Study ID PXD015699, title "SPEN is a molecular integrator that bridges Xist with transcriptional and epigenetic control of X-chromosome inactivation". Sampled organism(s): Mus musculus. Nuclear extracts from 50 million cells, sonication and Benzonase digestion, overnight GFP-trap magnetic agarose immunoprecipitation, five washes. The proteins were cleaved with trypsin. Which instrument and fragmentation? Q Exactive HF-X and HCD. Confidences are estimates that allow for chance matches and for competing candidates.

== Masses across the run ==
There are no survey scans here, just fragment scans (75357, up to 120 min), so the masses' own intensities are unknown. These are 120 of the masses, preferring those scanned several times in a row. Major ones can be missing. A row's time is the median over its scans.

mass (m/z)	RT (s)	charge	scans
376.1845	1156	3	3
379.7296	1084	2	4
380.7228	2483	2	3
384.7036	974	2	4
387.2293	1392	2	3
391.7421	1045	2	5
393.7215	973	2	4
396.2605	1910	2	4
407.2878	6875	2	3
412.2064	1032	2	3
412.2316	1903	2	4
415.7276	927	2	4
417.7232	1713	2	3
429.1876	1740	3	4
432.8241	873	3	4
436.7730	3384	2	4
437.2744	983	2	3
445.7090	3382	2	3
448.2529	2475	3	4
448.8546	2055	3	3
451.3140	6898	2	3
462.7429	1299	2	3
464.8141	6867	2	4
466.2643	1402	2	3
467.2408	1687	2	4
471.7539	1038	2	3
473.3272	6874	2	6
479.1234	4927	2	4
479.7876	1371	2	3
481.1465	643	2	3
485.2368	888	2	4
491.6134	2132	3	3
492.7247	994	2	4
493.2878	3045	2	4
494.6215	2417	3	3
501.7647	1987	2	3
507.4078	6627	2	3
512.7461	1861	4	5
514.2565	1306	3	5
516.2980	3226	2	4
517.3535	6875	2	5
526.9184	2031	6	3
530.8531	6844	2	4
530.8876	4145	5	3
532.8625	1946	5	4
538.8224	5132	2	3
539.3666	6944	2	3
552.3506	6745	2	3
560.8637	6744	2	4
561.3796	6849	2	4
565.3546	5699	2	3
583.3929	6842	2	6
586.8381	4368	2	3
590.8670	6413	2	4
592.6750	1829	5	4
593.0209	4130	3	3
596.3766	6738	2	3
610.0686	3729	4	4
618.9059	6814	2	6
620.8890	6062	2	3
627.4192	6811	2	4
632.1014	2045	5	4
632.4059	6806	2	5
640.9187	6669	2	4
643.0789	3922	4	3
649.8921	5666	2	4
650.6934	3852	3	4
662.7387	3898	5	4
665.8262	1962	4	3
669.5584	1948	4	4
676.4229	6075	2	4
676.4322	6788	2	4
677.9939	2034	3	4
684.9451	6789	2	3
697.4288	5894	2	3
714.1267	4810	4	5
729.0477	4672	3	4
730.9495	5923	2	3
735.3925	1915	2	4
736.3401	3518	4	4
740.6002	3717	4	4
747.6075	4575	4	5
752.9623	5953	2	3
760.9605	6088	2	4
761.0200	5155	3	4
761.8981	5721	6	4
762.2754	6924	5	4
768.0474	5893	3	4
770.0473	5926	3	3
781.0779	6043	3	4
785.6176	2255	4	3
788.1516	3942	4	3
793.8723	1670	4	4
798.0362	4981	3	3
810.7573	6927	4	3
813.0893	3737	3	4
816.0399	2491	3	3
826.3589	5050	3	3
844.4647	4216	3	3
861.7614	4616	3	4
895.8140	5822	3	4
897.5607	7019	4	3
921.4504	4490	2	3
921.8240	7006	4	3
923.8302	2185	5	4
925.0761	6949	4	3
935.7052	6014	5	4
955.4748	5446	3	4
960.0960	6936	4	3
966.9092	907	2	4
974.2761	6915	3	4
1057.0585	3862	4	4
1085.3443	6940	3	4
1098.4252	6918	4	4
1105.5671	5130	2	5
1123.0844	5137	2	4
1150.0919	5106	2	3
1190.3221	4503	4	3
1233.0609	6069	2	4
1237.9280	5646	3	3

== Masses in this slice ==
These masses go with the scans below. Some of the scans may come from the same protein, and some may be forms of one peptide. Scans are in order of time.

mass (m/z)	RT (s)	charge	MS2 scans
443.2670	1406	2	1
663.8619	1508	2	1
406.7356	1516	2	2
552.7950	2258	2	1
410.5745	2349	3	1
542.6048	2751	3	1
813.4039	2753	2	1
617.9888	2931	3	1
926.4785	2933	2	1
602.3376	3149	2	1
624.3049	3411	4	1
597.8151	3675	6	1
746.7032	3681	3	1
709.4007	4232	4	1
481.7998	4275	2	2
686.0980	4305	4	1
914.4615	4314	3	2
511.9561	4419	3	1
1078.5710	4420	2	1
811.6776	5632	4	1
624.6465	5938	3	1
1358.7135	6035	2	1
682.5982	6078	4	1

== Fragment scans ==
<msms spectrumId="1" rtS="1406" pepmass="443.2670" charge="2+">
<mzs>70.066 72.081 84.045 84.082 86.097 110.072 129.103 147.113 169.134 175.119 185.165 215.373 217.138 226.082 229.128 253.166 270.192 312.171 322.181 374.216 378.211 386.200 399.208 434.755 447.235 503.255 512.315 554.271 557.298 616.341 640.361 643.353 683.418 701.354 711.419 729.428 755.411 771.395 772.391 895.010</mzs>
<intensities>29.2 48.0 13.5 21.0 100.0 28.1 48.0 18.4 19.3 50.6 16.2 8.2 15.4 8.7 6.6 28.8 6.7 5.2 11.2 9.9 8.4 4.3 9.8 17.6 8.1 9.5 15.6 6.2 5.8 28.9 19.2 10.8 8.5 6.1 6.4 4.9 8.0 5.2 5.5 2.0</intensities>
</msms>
Putative peptide: IRLEQAR
P(correct): 0.60
Protein: Lysine-specific demethylase 5B (Kdm5b, Q80Y84), if the peptide is right
Marked peaks: {"175.12": "y1 +R", "374.22": "y3 +QA", "503.26": "y4 +E", "616.34": "y5 +L", "270.19": "b2 +IR", "512.32": "b4 +LE", "711.42": "b6 +QA", "229.13": "y2-NH3", "755.41": "y6-NH3", "378.21": "y6-NH3^2+", "253.17": "b2-NH3", "683.42": "a6", "434.76": "precursor-NH3^2+", "84.05": "Imm-E-H2O", "86.10": "Imm-L/I"}

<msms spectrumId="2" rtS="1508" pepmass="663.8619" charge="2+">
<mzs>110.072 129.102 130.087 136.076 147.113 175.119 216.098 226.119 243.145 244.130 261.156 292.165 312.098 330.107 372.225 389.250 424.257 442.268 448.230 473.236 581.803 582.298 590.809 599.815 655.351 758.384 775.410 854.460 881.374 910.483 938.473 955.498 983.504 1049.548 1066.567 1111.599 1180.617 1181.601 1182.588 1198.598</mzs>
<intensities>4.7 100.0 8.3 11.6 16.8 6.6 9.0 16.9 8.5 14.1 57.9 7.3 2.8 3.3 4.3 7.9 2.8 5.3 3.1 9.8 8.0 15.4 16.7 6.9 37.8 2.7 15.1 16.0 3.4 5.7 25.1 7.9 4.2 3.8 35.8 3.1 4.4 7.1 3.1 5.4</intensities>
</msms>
Putative peptide: QYRVEVYKNK
P(correct): 0.99
Protein: DNA mismatch repair protein Msh2 (Msh2, P43247)
Marked peaks: {"147.11": "y1 +K", "261.16": "y2 +N", "389.25": "y3 +K", "448.23": "b3 +QYR", "775.41": "b6 +VEV", "938.47": "b7 +Y", "1066.57": "b8 +K", "1180.62": "b9 +N", "590.81": "b9^2+", "129.10": "y1-H2O", "130.09": "y1-NH3", "243.15": "y2-H2O", "244.13": "y2-NH3", "372.23": "y3-NH3", "758.38": "b6-NH3", "1049.55": "b8-NH3", "581.80": "b9-H2O^2+", "582.30": "b9-NH3^2+", "910.48": "a7", "655.35": "precursor-NH3^2+", "292.17": "internal YK", "136.08": "Imm-Y"}

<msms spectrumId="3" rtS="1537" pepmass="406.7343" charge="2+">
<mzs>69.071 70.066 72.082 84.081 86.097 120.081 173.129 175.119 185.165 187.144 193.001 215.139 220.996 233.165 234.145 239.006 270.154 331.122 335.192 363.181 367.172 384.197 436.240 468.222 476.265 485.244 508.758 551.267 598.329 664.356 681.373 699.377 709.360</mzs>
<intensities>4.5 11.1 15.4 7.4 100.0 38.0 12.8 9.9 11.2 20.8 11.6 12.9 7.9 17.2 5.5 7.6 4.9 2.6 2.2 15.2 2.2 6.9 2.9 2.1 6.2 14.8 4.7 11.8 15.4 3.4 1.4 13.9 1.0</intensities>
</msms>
Putative peptide: ITQHVSK
P(correct): 0.25
Protein: Transformation related protein 53 target 5 (Trp53tg5, Q9D976), if the peptide is right
Marked peaks: {"234.15": "y2 +SK", "598.33": "y5 +QHV", "699.38": "y6 +T", "215.14": "b2 +IT", "681.37": "y6-H2O", "187.14": "a2", "367.17": "internal TQH", "72.08": "Imm-V", "84.08": "Imm-K-NH3", "86.10": "Imm-L/I"}

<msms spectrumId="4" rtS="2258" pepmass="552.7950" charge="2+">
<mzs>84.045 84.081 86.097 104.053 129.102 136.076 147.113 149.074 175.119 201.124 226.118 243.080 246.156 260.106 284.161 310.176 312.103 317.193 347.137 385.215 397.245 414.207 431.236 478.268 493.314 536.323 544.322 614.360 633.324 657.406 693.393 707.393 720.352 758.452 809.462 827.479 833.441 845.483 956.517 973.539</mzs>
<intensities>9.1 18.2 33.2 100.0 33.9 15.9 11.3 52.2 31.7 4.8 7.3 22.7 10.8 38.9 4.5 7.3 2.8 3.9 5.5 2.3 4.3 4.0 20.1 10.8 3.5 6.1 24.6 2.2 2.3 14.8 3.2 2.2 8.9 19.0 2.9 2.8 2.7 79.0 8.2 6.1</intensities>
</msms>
Putative peptide: MQSTLINAAR
P(correct): 0.99
Protein: DNA mismatch repair protein Msh2 (Msh2, P43247)
Marked peaks: {"175.12": "y1 +R", "246.16": "y2 +A", "317.19": "y3 +A", "431.24": "y4 +N", "544.32": "y5 +I", "657.41": "y6 +L", "758.45": "y7 +T", "845.48": "y8 +S", "973.54": "y9 +Q", "260.11": "b2 +MQ", "347.14": "b3 +S", "414.21": "y4-NH3", "827.48": "y8-H2O", "956.52": "y9-NH3", "478.27": "y9-H2O^2+", "243.08": "b2-NH3", "84.05": "Imm-Q-NH3", "86.10": "Imm-L/I", "104.05": "Imm-M"}

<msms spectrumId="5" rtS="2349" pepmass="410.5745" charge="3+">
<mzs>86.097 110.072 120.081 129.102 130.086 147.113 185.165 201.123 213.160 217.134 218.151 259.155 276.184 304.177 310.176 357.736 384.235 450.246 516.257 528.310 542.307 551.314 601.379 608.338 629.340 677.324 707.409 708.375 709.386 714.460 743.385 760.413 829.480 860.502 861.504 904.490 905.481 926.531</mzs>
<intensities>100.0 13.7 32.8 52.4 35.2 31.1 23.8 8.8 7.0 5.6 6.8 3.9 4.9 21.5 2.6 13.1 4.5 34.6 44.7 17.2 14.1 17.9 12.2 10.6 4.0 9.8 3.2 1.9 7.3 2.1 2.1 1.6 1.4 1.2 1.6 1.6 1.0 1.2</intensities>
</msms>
Putative peptide: RFPDLNRLAK
P(correct): 0.99
Protein: DNA mismatch repair protein Msh2 (Msh2, P43247)
Marked peaks: {"147.11": "y1 +K", "218.15": "y2 +A", "601.38": "y5 +NRL", "714.46": "y6 +L", "357.74": "y6^2+", "304.18": "b2 +RF", "516.26": "b4 +PD", "629.34": "b5 +L", "743.39": "b6 +N", "450.25": "b7^2+ +R", "542.31": "b9^2+ +LA", "129.10": "y1-H2O", "130.09": "y1-NH3", "201.12": "y2-NH3", "276.18": "a2", "384.24": "internal LNR", "86.10": "Imm-L/I", "120.08": "Imm-F"}

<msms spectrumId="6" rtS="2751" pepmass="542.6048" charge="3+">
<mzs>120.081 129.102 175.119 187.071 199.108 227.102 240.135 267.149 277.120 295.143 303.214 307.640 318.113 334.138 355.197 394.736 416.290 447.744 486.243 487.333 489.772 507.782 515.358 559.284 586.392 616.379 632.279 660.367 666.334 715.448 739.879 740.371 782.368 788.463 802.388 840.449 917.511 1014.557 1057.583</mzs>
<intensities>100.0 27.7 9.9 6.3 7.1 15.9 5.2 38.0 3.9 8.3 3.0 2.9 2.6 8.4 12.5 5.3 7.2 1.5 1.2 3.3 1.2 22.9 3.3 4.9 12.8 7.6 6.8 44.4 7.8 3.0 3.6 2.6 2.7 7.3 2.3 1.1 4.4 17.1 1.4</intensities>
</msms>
Putative peptide: FFEGMPEKPSTTVR
P(correct): 0.99
Protein: DNA mismatch repair protein Msh2 (Msh2, P43247)
Marked peaks: {"175.12": "y1 +R", "660.37": "y6", "788.46": "y7 +K", "394.74": "y7^2+", "917.51": "y8 +E", "1014.56": "y9 +P", "507.78": "y9^2+", "666.33": "y12^2+ +EGM", "295.14": "b2 +FF", "267.15": "a2", "187.07": "internal EG", "199.11": "internal PE-CO", "227.10": "internal PE", "277.12": "internal FE", "318.11": "internal EGM", "334.14": "internal FEG", "355.20": "internal PEK", "120.08": "Imm-F"}

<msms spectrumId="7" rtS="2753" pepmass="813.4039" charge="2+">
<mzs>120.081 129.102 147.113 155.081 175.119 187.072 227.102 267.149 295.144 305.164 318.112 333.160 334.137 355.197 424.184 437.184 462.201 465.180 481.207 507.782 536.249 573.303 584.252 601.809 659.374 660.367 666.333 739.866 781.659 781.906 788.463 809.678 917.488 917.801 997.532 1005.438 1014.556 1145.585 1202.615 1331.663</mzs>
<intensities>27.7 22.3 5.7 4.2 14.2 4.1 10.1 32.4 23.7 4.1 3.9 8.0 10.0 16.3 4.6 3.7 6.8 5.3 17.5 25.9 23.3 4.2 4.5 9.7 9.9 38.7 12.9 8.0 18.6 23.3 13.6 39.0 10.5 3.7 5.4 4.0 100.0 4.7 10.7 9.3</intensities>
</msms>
The same neutral mass as scan 6, in a different charge state and at about the same time. Shared peaks include that scan's b2, y1, y6, y7, y9, y9^2+ and y12^2+.
Putative peptide: FFEGMPEKPSTTVR
P(correct): 0.99
Protein: DNA mismatch repair protein Msh2 (Msh2, P43247)
Marked peaks: {"175.12": "y1 +R", "660.37": "y6", "788.46": "y7 +K", "1014.56": "y9 +PE", "507.78": "y9^2+", "1145.59": "y10 +M", "573.30": "y10^2+", "1202.62": "y11 +G", "601.81": "y11^2+", "1331.66": "y12 +E", "666.33": "y12^2+", "739.87": "y13^2+ +F", "295.14": "b2 +FF", "424.18": "b3 +E", "481.21": "b4 +G", "997.53": "y9-NH3", "267.15": "a2", "187.07": "internal EG", "227.10": "internal PE", "318.11": "internal EGM", "334.14": "internal FEG", "355.20": "internal PEK", "465.18": "internal FEGM", "120.08": "Imm-F"}

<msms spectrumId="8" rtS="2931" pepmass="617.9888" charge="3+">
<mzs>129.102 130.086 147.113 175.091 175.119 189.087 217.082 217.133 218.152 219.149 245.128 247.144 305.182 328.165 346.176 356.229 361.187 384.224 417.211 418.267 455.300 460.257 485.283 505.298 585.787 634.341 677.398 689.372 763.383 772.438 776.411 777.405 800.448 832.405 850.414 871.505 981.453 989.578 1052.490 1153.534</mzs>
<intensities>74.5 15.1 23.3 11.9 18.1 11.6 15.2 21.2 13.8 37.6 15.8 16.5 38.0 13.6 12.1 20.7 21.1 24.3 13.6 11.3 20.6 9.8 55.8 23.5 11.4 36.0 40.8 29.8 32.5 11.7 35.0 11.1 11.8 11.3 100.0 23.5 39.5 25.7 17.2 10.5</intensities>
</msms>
Putative peptide: VKQVPFTAMSEESISAK
P(correct): 0.99
Protein: DNA mismatch repair protein Msh2 (Msh2, P43247)
Marked peaks: {"147.11": "y1 +K", "218.15": "y2 +A", "305.18": "y3 +S", "418.27": "y4 +I", "505.30": "y5 +S", "634.34": "y6 +E", "763.38": "y7 +E", "850.41": "y8 +S", "981.45": "y9 +M", "1052.49": "y10 +A", "1153.53": "y11 +T", "356.23": "b3 +VKQ", "455.30": "b4 +V", "871.51": "b8", "129.10": "y1-H2O", "130.09": "y1-NH3", "832.41": "y8-H2O", "219.15": "b4-H2O^2+", "189.09": "internal SE-CO", "217.08": "internal SE", "217.13": "internal PF-CO", "245.13": "internal PF", "328.17": "internal PFT-H2O", "346.18": "internal PFT", "417.21": "internal PFTA"}

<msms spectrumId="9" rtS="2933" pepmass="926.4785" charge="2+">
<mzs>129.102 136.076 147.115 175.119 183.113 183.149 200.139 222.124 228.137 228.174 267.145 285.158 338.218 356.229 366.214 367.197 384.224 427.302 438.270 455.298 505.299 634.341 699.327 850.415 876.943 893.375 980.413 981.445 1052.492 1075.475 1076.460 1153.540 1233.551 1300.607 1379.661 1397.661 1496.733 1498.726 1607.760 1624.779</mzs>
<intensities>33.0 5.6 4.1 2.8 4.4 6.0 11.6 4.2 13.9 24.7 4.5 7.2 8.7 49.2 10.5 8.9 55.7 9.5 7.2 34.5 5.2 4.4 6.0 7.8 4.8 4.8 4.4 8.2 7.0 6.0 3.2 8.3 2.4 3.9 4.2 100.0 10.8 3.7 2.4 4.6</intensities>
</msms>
Same neutral mass as scan 8, in a different charge state and at about the same time. Recurring here: that scan's b4, y1, y5, y6, y8, y9, y10 and y11.
Putative peptide: VKQVPFTAMSEESISAK
P(correct): 0.99
Protein: DNA mismatch repair protein Msh2 (Msh2, P43247)
Marked peaks: {"147.12": "y1 +K", "505.30": "y5", "634.34": "y6 +E", "850.42": "y8 +SE", "981.45": "y9 +M", "1052.49": "y10 +A", "1153.54": "y11 +T", "1300.61": "y12 +F", "1397.66": "y13 +P", "699.33": "y13^2+", "1496.73": "y14 +V", "1624.78": "y15 +Q", "876.94": "y16^2+ +K", "228.17": "b2 +VK", "356.23": "b3 +Q", "455.30": "b4 +V", "129.10": "y1-H2O", "200.14": "y2-H2O", "1379.66": "y13-H2O", "1607.76": "y15-NH3", "338.22": "b3-H2O", "438.27": "b4-NH3", "427.30": "a4"}

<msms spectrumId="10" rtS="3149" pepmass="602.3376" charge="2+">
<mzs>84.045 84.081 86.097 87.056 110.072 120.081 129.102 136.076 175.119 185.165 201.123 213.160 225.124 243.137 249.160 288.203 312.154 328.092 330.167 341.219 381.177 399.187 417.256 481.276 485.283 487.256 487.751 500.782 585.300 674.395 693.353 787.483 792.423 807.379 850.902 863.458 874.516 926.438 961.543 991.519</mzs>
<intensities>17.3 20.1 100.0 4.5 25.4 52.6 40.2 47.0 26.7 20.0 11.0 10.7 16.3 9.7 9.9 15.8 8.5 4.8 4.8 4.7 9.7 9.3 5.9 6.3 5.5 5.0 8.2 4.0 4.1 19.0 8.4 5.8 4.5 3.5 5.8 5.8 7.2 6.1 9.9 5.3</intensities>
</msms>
Putative peptide: (+42.01)-SISSLGSIGKGR
P(correct): 0.99
Protein: Zinc finger protein 185 (Zfp185, G5E8W8)
Marked peaks: {"175.12": "y1 +R", "417.26": "y4 +GKG", "674.40": "y7 +GSI", "787.48": "y8 +L", "874.52": "y9 +S", "961.54": "y10 +S", "481.28": "y10^2+", "243.14": "b2 +(+42.01)-SI", "330.17": "b3 +S", "225.12": "b2-H2O", "312.15": "b3-H2O", "399.19": "b4-H2O", "84.08": "Imm-K-NH3", "86.10": "Imm-L/I"}

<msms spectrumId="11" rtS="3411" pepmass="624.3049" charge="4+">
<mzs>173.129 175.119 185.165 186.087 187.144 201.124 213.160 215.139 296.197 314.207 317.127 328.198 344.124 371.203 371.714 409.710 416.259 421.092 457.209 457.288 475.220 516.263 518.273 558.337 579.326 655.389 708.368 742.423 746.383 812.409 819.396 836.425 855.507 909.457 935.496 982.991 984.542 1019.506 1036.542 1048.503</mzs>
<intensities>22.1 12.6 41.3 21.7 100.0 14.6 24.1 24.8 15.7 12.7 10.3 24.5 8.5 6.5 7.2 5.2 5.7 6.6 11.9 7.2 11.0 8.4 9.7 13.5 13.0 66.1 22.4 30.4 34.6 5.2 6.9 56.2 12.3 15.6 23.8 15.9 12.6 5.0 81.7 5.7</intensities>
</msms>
Putative peptide: no reliable match
Seems to contain ions of: VITVQEYLQR/2 at m/z 624.85, with y1 175.12, b2 213.16, b3 314.21, y3 416.26, y4 579.33, y5 708.37, y6 836.43, y7 935.50, y8 1036.54

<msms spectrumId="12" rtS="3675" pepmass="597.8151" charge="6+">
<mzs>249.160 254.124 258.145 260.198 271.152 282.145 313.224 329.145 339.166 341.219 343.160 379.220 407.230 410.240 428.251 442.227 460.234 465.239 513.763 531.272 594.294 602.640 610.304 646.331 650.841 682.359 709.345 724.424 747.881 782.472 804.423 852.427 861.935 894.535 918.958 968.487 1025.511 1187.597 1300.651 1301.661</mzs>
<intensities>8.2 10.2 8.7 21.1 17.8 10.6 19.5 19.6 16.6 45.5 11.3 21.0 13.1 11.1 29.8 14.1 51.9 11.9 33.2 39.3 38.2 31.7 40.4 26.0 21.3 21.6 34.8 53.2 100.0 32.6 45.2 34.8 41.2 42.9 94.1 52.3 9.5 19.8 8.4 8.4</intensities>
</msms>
Putative peptide: NRPGNALEKEVESIGAHLNAYSTREHTAYLIK
P(correct): 0.60
Protein: Cytochrome b-c1 complex subunit 1, mitochondrial (Uqcrc1, Q9CZ13), if the peptide is right
Marked peaks: {"260.20": "y2 +IK", "682.36": "y18^3+", "1187.60": "y21^2+ +ESI", "1301.66": "y23^2+ +EV", "271.15": "b2 +NR", "610.30": "b6", "852.43": "b8 +LE", "650.84": "y11-H2O^2+", "254.12": "b2-NH3"}

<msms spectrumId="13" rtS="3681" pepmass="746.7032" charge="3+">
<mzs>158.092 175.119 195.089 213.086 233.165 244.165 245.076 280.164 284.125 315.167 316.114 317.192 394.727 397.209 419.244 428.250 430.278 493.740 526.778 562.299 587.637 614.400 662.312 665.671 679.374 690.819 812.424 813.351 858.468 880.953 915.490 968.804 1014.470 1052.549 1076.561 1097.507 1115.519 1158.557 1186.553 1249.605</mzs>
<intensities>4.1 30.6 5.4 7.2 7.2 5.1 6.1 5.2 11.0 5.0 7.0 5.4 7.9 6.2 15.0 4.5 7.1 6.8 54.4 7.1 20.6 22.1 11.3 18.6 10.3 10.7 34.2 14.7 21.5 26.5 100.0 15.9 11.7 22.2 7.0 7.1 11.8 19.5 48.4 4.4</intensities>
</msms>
Putative peptide: LFDRGDFYTAHGEDALLAAR
P(correct): 0.90
Protein: DNA mismatch repair protein Msh2 (Msh2, P43247)
Marked peaks: {"175.12": "y1 +R", "317.19": "y3 +AA", "430.28": "y4 +L", "614.40": "y6 +AL", "858.47": "y8 +ED", "915.49": "y9 +G", "1052.55": "y10 +H", "526.78": "y10^2+", "562.30": "y11^2+ +A", "1014.47": "b8", "1115.52": "b9 +T", "1186.55": "b10 +A", "662.31": "b11^2+ +H", "690.82": "b12^2+ +G", "158.09": "y1-NH3", "1097.51": "b9-H2O", "233.17": "a2", "1158.56": "a10", "195.09": "internal HG", "245.08": "internal ED", "316.11": "internal EDA"}

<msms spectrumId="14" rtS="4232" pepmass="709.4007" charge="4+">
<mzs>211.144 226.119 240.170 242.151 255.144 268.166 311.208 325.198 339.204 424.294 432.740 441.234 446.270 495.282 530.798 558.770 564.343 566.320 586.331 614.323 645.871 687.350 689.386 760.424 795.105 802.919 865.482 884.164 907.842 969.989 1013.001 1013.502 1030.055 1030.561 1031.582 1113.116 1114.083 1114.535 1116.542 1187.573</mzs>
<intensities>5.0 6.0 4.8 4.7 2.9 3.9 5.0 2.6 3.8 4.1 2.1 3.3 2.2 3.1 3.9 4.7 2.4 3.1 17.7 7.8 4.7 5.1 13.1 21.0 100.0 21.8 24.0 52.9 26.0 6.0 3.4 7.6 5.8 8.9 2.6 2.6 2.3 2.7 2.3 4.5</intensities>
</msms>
Putative peptide: LAGPIPARPSAAAAAAASYSALRAPLFPR
P(correct): 0.90
Protein: G-rich sequence factor 1 (Grsf1, Q8C5Q4)
Marked peaks: {"564.34": "y10^2+", "645.87": "y11^2+ +Y", "689.39": "y12^2+ +S", "760.42": "y14^2+ +AA", "1030.06": "y21^2+", "795.11": "y24^3+ +PAR", "884.16": "y27^3+ +GPI", "907.84": "y28^3+ +A", "242.15": "b3 +LAG", "339.20": "b4 +P", "255.14": "y2-NH3", "311.21": "a4", "211.14": "internal PI", "226.12": "internal AGP", "268.17": "internal GPI", "325.20": "internal PAR", "1030.56": "y21^2+ isotope"}

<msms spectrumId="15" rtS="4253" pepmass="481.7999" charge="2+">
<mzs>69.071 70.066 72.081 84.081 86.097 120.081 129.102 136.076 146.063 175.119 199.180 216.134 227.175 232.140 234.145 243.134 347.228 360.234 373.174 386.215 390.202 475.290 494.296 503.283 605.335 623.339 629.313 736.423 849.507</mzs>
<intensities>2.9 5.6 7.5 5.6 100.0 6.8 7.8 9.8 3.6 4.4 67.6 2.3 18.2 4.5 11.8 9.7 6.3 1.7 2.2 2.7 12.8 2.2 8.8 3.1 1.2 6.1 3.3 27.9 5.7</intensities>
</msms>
Putative peptide: IILEFLSK
P(correct): 0.99
Protein: DNA mismatch repair protein Msh2 (Msh2, P43247)
Marked peaks: {"234.15": "y2 +SK", "347.23": "y3 +L", "494.30": "y4 +F", "623.34": "y5 +E", "736.42": "y6 +L", "849.51": "y7 +I", "227.18": "b2 +II", "129.10": "y1-H2O", "216.13": "y2-H2O", "199.18": "a2", "243.13": "internal LE", "390.20": "internal LEF", "503.28": "internal ILEF", "84.08": "Imm-K-NH3", "86.10": "Imm-L/I", "120.08": "Imm-F"}

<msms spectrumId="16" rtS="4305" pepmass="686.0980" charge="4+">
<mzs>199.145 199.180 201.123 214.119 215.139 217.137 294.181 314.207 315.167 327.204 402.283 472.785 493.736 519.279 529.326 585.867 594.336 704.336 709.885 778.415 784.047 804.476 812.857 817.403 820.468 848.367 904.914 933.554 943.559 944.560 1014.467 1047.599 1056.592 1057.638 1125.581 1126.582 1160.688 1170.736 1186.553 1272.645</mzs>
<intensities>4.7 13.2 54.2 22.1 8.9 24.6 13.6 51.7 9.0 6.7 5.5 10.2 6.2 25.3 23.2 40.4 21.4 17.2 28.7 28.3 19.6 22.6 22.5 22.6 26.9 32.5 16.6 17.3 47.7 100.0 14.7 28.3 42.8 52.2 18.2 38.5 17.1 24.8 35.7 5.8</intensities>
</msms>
Against scan 13, the neutral mass is about 503.28 Da heavier. Shared peaks include that scan's b8 and b10. Moved by the same mass, divided by the ion's charge: that scan's y3 to 820.47 (y7 here), y4 to 933.55 (y8 here), y10^2+ to 778.42 (y14^2+ here).
Putative peptide: LFDRGDFYTAHGEDALLAAREVFK
P(correct): 0.90
Protein: DNA mismatch repair protein Msh2 (Msh2, P43247)
Marked peaks: {"294.18": "y2 +FK", "820.47": "y7", "933.55": "y8 +L", "709.89": "y13^2+", "778.42": "y14^2+ +H", "519.28": "y14^3+", "704.34": "b6", "1014.47": "b8 +FY", "1186.55": "b10 +TA", "812.86": "b14^2+", "848.37": "b15^2+ +A", "904.91": "b16^2+ +L"}

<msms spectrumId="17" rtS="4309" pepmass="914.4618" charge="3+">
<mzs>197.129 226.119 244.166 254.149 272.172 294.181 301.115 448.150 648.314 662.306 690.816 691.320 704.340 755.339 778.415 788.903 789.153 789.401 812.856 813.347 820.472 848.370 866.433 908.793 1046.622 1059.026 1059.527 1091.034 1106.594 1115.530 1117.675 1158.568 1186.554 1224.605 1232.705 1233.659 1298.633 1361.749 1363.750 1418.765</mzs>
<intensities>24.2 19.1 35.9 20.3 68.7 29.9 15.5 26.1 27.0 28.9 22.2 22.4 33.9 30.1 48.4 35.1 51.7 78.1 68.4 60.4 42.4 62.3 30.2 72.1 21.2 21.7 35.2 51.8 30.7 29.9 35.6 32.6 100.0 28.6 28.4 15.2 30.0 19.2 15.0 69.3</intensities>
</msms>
Same neutral mass as scan 16, in a different charge state and at about the same time. Shared peaks include that scan's b6, b10, b14^2+, b15^2+, y2, y7 and y14^2+.
Putative peptide: LFDRGDFYTAHGEDALLAAREVFK
P(correct): 0.90
Protein: DNA mismatch repair protein Msh2 (Msh2, P43247)
Marked peaks: {"294.18": "y2 +FK", "197.13": "y3^2+ +V", "820.47": "y7", "1046.62": "y9 +LL", "1117.68": "y10 +A", "1232.71": "y11 +D", "1361.75": "y12 +E", "1418.77": "y13 +G", "778.42": "y14^2+ +H", "789.40": "y21^3+", "704.34": "b6", "1115.53": "b9 +FYT", "1186.55": "b10 +A", "662.31": "b11^2+ +H", "690.82": "b12^2+ +G", "755.34": "b13^2+ +E", "812.86": "b14^2+ +D", "848.37": "b15^2+ +A", "1224.61": "b22^2+", "908.79": "precursor-NH3^3+", "691.32": "b12^2+ isotope"}

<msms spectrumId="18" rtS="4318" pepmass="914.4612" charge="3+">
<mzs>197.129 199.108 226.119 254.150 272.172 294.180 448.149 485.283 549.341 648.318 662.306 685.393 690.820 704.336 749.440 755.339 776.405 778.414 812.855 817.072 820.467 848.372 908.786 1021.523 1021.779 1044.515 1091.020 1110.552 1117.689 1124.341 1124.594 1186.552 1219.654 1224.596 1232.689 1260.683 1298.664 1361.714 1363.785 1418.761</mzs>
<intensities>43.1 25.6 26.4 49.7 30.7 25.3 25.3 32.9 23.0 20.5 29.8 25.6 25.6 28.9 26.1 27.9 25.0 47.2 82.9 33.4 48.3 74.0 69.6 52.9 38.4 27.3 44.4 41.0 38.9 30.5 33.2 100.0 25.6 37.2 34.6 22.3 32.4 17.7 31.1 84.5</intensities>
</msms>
Same neutral mass as scan 16, at another charge and at about the same time. Recurring here: that scan's b6, b10, b14^2+, b15^2+, y2, y7 and y14^2+.
Putative peptide: LFDRGDFYTAHGEDALLAAREVFK
P(correct): 0.99
Protein: DNA mismatch repair protein Msh2 (Msh2, P43247)
Marked peaks: {"294.18": "y2 +FK", "197.13": "y3^2+ +V", "820.47": "y7", "1232.69": "y11", "1418.76": "y13 +GE", "778.41": "y14^2+ +H", "704.34": "b6", "1186.55": "b10", "662.31": "b11^2+ +H", "690.82": "b12^2+ +G", "755.34": "b13^2+ +E", "812.86": "b14^2+ +D", "848.37": "b15^2+ +A", "1110.55": "b20^2+", "1224.60": "b22^2+ +EV", "908.79": "precursor-NH3^3+"}

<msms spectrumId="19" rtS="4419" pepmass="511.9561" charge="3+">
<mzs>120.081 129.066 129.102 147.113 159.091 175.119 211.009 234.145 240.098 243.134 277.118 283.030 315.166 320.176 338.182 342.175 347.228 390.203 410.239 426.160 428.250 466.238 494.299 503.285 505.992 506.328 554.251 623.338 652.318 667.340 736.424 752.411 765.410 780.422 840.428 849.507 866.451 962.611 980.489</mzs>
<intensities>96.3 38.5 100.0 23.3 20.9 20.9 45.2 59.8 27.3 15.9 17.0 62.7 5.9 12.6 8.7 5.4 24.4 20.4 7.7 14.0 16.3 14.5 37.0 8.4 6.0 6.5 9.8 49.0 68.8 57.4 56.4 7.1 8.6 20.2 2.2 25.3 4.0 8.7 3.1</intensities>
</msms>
Relative to scan 15, the neutral mass is about 571.26 Da heavier. Shared peaks include that scan's y2, y3, y4, y5, y6 and y7.
Putative peptide: EQGEKIILEFLSK
P(correct): 0.99
Protein: DNA mismatch repair protein Msh2 (Msh2, P43247)
Marked peaks: {"147.11": "y1 +K", "234.15": "y2 +S", "347.23": "y3 +L", "494.30": "y4 +F", "623.34": "y5 +E", "736.42": "y6 +L", "849.51": "y7 +I", "129.10": "y1-H2O", "240.10": "b2-H2O", "426.16": "b4-H2O", "667.34": "b6-H2O", "780.42": "b7-H2O", "243.13": "internal LE", "277.12": "internal EF", "315.17": "internal GEK", "390.20": "internal LEF", "428.25": "internal GEKI", "503.29": "internal ILEF", "120.08": "Imm-F"}

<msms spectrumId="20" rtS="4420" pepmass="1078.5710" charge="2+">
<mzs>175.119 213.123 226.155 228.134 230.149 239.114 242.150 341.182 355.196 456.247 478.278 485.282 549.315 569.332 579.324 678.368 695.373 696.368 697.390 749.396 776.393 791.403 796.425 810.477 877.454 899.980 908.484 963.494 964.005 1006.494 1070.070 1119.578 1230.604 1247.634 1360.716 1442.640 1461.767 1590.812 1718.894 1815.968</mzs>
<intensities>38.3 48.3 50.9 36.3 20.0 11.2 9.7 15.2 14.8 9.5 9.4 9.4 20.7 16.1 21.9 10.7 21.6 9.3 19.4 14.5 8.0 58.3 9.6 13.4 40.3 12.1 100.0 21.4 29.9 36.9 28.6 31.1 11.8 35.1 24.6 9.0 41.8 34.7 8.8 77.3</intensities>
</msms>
Putative peptide: (+42.01)-AVQPKETLQLEGAAEAGFVR
P(correct): 0.99
Protein: DNA mismatch repair protein Msh2 (Msh2, P43247)
Marked peaks: {"175.12": "y1 +R", "478.28": "y4 +GFV", "549.32": "y5 +A", "749.40": "y7 +AE", "877.45": "y9 +GA", "1006.49": "y10 +E", "1119.58": "y11 +L", "1247.63": "y12 +Q", "1360.72": "y13 +L", "1461.77": "y14 +T", "1590.81": "y15 +E", "1718.89": "y16 +K", "1815.97": "y17 +P", "908.48": "y17^2+", "213.12": "b2 +(+42.01)-AV", "341.18": "b3 +Q", "695.37": "b6 +PKE", "796.43": "b7 +T", "1230.60": "y12-NH3", "899.98": "y17-NH3^2+", "964.01": "y18-NH3^2+", "226.16": "internal PK", "228.13": "internal VQ", "242.15": "internal LQ", "355.20": "internal PKE", "456.25": "internal PKET", "569.33": "internal PKETL", "697.39": "internal PKETLQ"}

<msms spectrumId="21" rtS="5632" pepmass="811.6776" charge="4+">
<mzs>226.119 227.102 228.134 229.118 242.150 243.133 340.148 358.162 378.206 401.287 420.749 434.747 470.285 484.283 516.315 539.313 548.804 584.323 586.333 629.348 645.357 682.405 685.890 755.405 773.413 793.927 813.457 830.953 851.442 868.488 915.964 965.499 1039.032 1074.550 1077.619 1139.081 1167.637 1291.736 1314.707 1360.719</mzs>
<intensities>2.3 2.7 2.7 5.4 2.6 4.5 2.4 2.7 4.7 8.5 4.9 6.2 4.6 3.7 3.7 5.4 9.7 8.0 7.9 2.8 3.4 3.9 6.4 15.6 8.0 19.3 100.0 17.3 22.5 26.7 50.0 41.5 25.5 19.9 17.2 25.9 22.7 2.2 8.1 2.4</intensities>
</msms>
Putative peptide: IEERLNLVEAFVEDSELRQSLQEDLLR
P(correct): 0.99
Protein: DNA mismatch repair protein Msh2 (Msh2, P43247)
Marked peaks: {"401.29": "y3 +LLR", "516.32": "y4 +D", "645.36": "y5 +E", "773.41": "y6 +Q", "629.35": "y10^2+", "685.89": "y11^2+ +L", "793.93": "y13^2+ +SE", "851.44": "y14^2+ +D", "915.96": "y15^2+ +E", "965.50": "y16^2+ +V", "1039.03": "y17^2+ +F", "1074.55": "y18^2+ +A", "1139.08": "y19^2+ +E", "243.13": "b2 +IE", "755.41": "b6", "378.21": "b6^2+", "868.49": "b7 +L", "434.75": "b7^2+", "484.28": "b8^2+ +V", "548.80": "b9^2+ +E", "1167.64": "b10 +A", "584.32": "b10^2+", "1314.71": "b11 +F", "228.13": "internal LN", "229.12": "internal VE", "242.15": "internal LQ", "340.15": "internal EDL-H2O", "358.16": "internal EDL"}

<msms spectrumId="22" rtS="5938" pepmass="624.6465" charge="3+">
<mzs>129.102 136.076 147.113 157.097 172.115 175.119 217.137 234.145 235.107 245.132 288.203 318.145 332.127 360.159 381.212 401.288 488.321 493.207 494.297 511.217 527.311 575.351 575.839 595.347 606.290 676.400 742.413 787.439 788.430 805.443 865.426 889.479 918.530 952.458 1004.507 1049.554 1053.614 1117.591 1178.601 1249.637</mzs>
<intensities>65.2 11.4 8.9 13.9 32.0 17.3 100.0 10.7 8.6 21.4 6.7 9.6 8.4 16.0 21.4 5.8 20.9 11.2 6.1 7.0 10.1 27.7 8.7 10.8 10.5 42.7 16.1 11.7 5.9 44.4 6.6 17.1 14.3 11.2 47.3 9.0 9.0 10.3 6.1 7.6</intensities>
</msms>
Putative peptide: GVSTFMAEM(+15.99)LETASILR
P(correct): 0.98
Protein: DNA mismatch repair protein Msh2 (Msh2, P43247)
Marked peaks: {"175.12": "y1 +R", "288.20": "y2 +L", "401.29": "y3 +I", "488.32": "y4 +S", "1049.55": "y9", "1178.60": "y10 +E", "1249.64": "y11 +A", "157.10": "b2 +GV", "129.10": "a2", "332.13": "internal MAE"}
Likely co-fragmented peptide: MLDFFTIFSK/2 at m/z 624.82, with y1 147.11, y2 234.15, b2 245.13, b3 360.16, y3 381.21, y4 494.30, y5 595.35, y6 742.41, y7 889.48, y8 1004.51, y9 1117.59

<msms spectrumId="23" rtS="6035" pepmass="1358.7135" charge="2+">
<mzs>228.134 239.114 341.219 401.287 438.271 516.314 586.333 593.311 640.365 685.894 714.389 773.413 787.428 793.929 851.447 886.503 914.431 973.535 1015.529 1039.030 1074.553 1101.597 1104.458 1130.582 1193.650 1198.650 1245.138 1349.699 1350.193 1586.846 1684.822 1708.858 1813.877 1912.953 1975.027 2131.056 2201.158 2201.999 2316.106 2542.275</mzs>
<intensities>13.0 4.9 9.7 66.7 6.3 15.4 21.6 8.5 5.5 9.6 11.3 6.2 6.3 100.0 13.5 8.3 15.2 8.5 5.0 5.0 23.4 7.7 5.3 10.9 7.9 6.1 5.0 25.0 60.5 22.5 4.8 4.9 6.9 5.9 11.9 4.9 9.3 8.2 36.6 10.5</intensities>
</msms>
Against scan 21, this peptide measures about 527.27 Da lighter. Recurring here: scan 21's y3, y4, y6, y11^2+, y13^2+, y14^2+, y17^2+ and y18^2+. Moved by the same mass: that scan's b6 to 228.13 (b2 here), b7 to 341.22 (b3 here), b10 to 640.37 (b6 here), b11 to 787.43 (b7 here).
Putative peptide: LNLVEAFVEDSELRQSLQEDLLR
P(correct): 0.99
Protein: DNA mismatch repair protein Msh2 (Msh2, P43247)
Marked peaks: {"401.29": "y3 +LLR", "516.31": "y4 +D", "773.41": "y6 +QE", "973.54": "y8 +SL", "1101.60": "y9 +Q", "685.89": "y11^2+ +LR", "1586.85": "y13 +SE", "793.93": "y13^2+", "851.45": "y14^2+ +D", "1039.03": "y17^2+ +FVE", "1074.55": "y18^2+ +A", "1245.14": "y21^2+ +LVE", "228.13": "b2 +LN", "341.22": "b3 +L", "640.37": "b6 +VEA", "787.43": "b7 +F", "886.50": "b8 +V", "1015.53": "b9 +E", "1130.58": "b10 +D", "2316.11": "b20", "2542.28": "b22 +LL", "1684.82": "y14-NH3", "1912.95": "y16-NH3", "2131.06": "y18-NH3", "1813.88": "b16-NH3", "1349.70": "precursor-H2O^2+", "1350.19": "precursor-NH3^2+"}

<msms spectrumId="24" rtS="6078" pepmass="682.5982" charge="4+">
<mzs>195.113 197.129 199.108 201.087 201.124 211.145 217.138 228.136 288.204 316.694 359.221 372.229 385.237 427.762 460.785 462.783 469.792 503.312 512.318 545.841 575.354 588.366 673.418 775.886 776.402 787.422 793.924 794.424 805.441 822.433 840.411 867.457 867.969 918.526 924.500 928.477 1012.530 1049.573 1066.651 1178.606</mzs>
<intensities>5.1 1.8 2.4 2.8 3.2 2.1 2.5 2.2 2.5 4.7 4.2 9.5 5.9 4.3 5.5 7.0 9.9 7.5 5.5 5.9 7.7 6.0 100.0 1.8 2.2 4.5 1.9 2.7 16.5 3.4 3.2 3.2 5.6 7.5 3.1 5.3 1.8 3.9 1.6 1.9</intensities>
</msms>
Compared with scan 22, the neutral mass is about 855.45 Da heavier. Recurring here: that scan's y2, y9 and y10.
Putative peptide: VGAGDSQLKGVSTFMAEM(+15.99)LETASILR
P(correct): 0.60
Protein: DNA mismatch repair protein Msh2 (Msh2, P43247), if the peptide is right
Marked peaks: {"288.20": "y2 +LR", "1049.57": "y9", "1178.61": "y10 +E", "228.14": "b3 +VGA"}

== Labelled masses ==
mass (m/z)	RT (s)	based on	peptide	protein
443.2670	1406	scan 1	IRLEQAR (uncertain)	Kdm5b, if the peptide is right
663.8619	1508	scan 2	QYRVEVYKNK	Msh2
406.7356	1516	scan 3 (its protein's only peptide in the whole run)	ITQHVSK (only a guess)	Trp53tg5, if the peptide is right (rests on one peptide)
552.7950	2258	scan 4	MQSTLINAAR	Msh2
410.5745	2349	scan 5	RFPDLNRLAK	Msh2
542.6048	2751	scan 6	FFEGMPEKPSTTVR	Msh2
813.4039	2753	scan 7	FFEGMPEKPSTTVR	Msh2
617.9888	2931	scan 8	VKQVPFTAMSEESISAK	Msh2
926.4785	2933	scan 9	VKQVPFTAMSEESISAK	Msh2
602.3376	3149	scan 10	(+42.01)-SISSLGSIGKGR	Zfp185
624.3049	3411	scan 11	no label	-
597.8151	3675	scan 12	NRPGNALEKEVESIGAHLNAYSTREHTAYLIK (uncertain)	Uqcrc1, if the peptide is right
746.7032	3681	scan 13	LFDRGDFYTAHGEDALLAAR	Msh2
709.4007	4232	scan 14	LAGPIPARPSAAAAAAASYSALRAPLFPR	Grsf1
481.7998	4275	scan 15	IILEFLSK	Msh2
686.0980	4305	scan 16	LFDRGDFYTAHGEDALLAAREVFK	Msh2
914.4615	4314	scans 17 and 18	LFDRGDFYTAHGEDALLAAREVFK	Msh2
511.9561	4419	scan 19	EQGEKIILEFLSK	Msh2
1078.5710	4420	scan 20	(+42.01)-AVQPKETLQLEGAAEAGFVR	Msh2
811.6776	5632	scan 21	IEERLNLVEAFVEDSELRQSLQEDLLR	Msh2
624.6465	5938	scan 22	GVSTFMAEM(+15.99)LETASILR	Msh2
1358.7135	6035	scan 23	LNLVEAFVEDSELRQSLQEDLLR	Msh2
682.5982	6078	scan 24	VGAGDSQLKGVSTFMAEM(+15.99)LETASILR (uncertain)	Msh2, if the peptide is right

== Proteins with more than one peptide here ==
- Scans 2, 4, 5, 6, 7, 8, 9, 13, 15, 16, 17, 18, 19, 20, 21, 22 and 23: 13 peptides of DNA mismatch repair protein Msh2 (Msh2, P43247). These scans cover residues 2-59, 97-106, 356-392, 492-501, 721-737 and 878-907 of its 935 residues. Scan 24 may belong here too.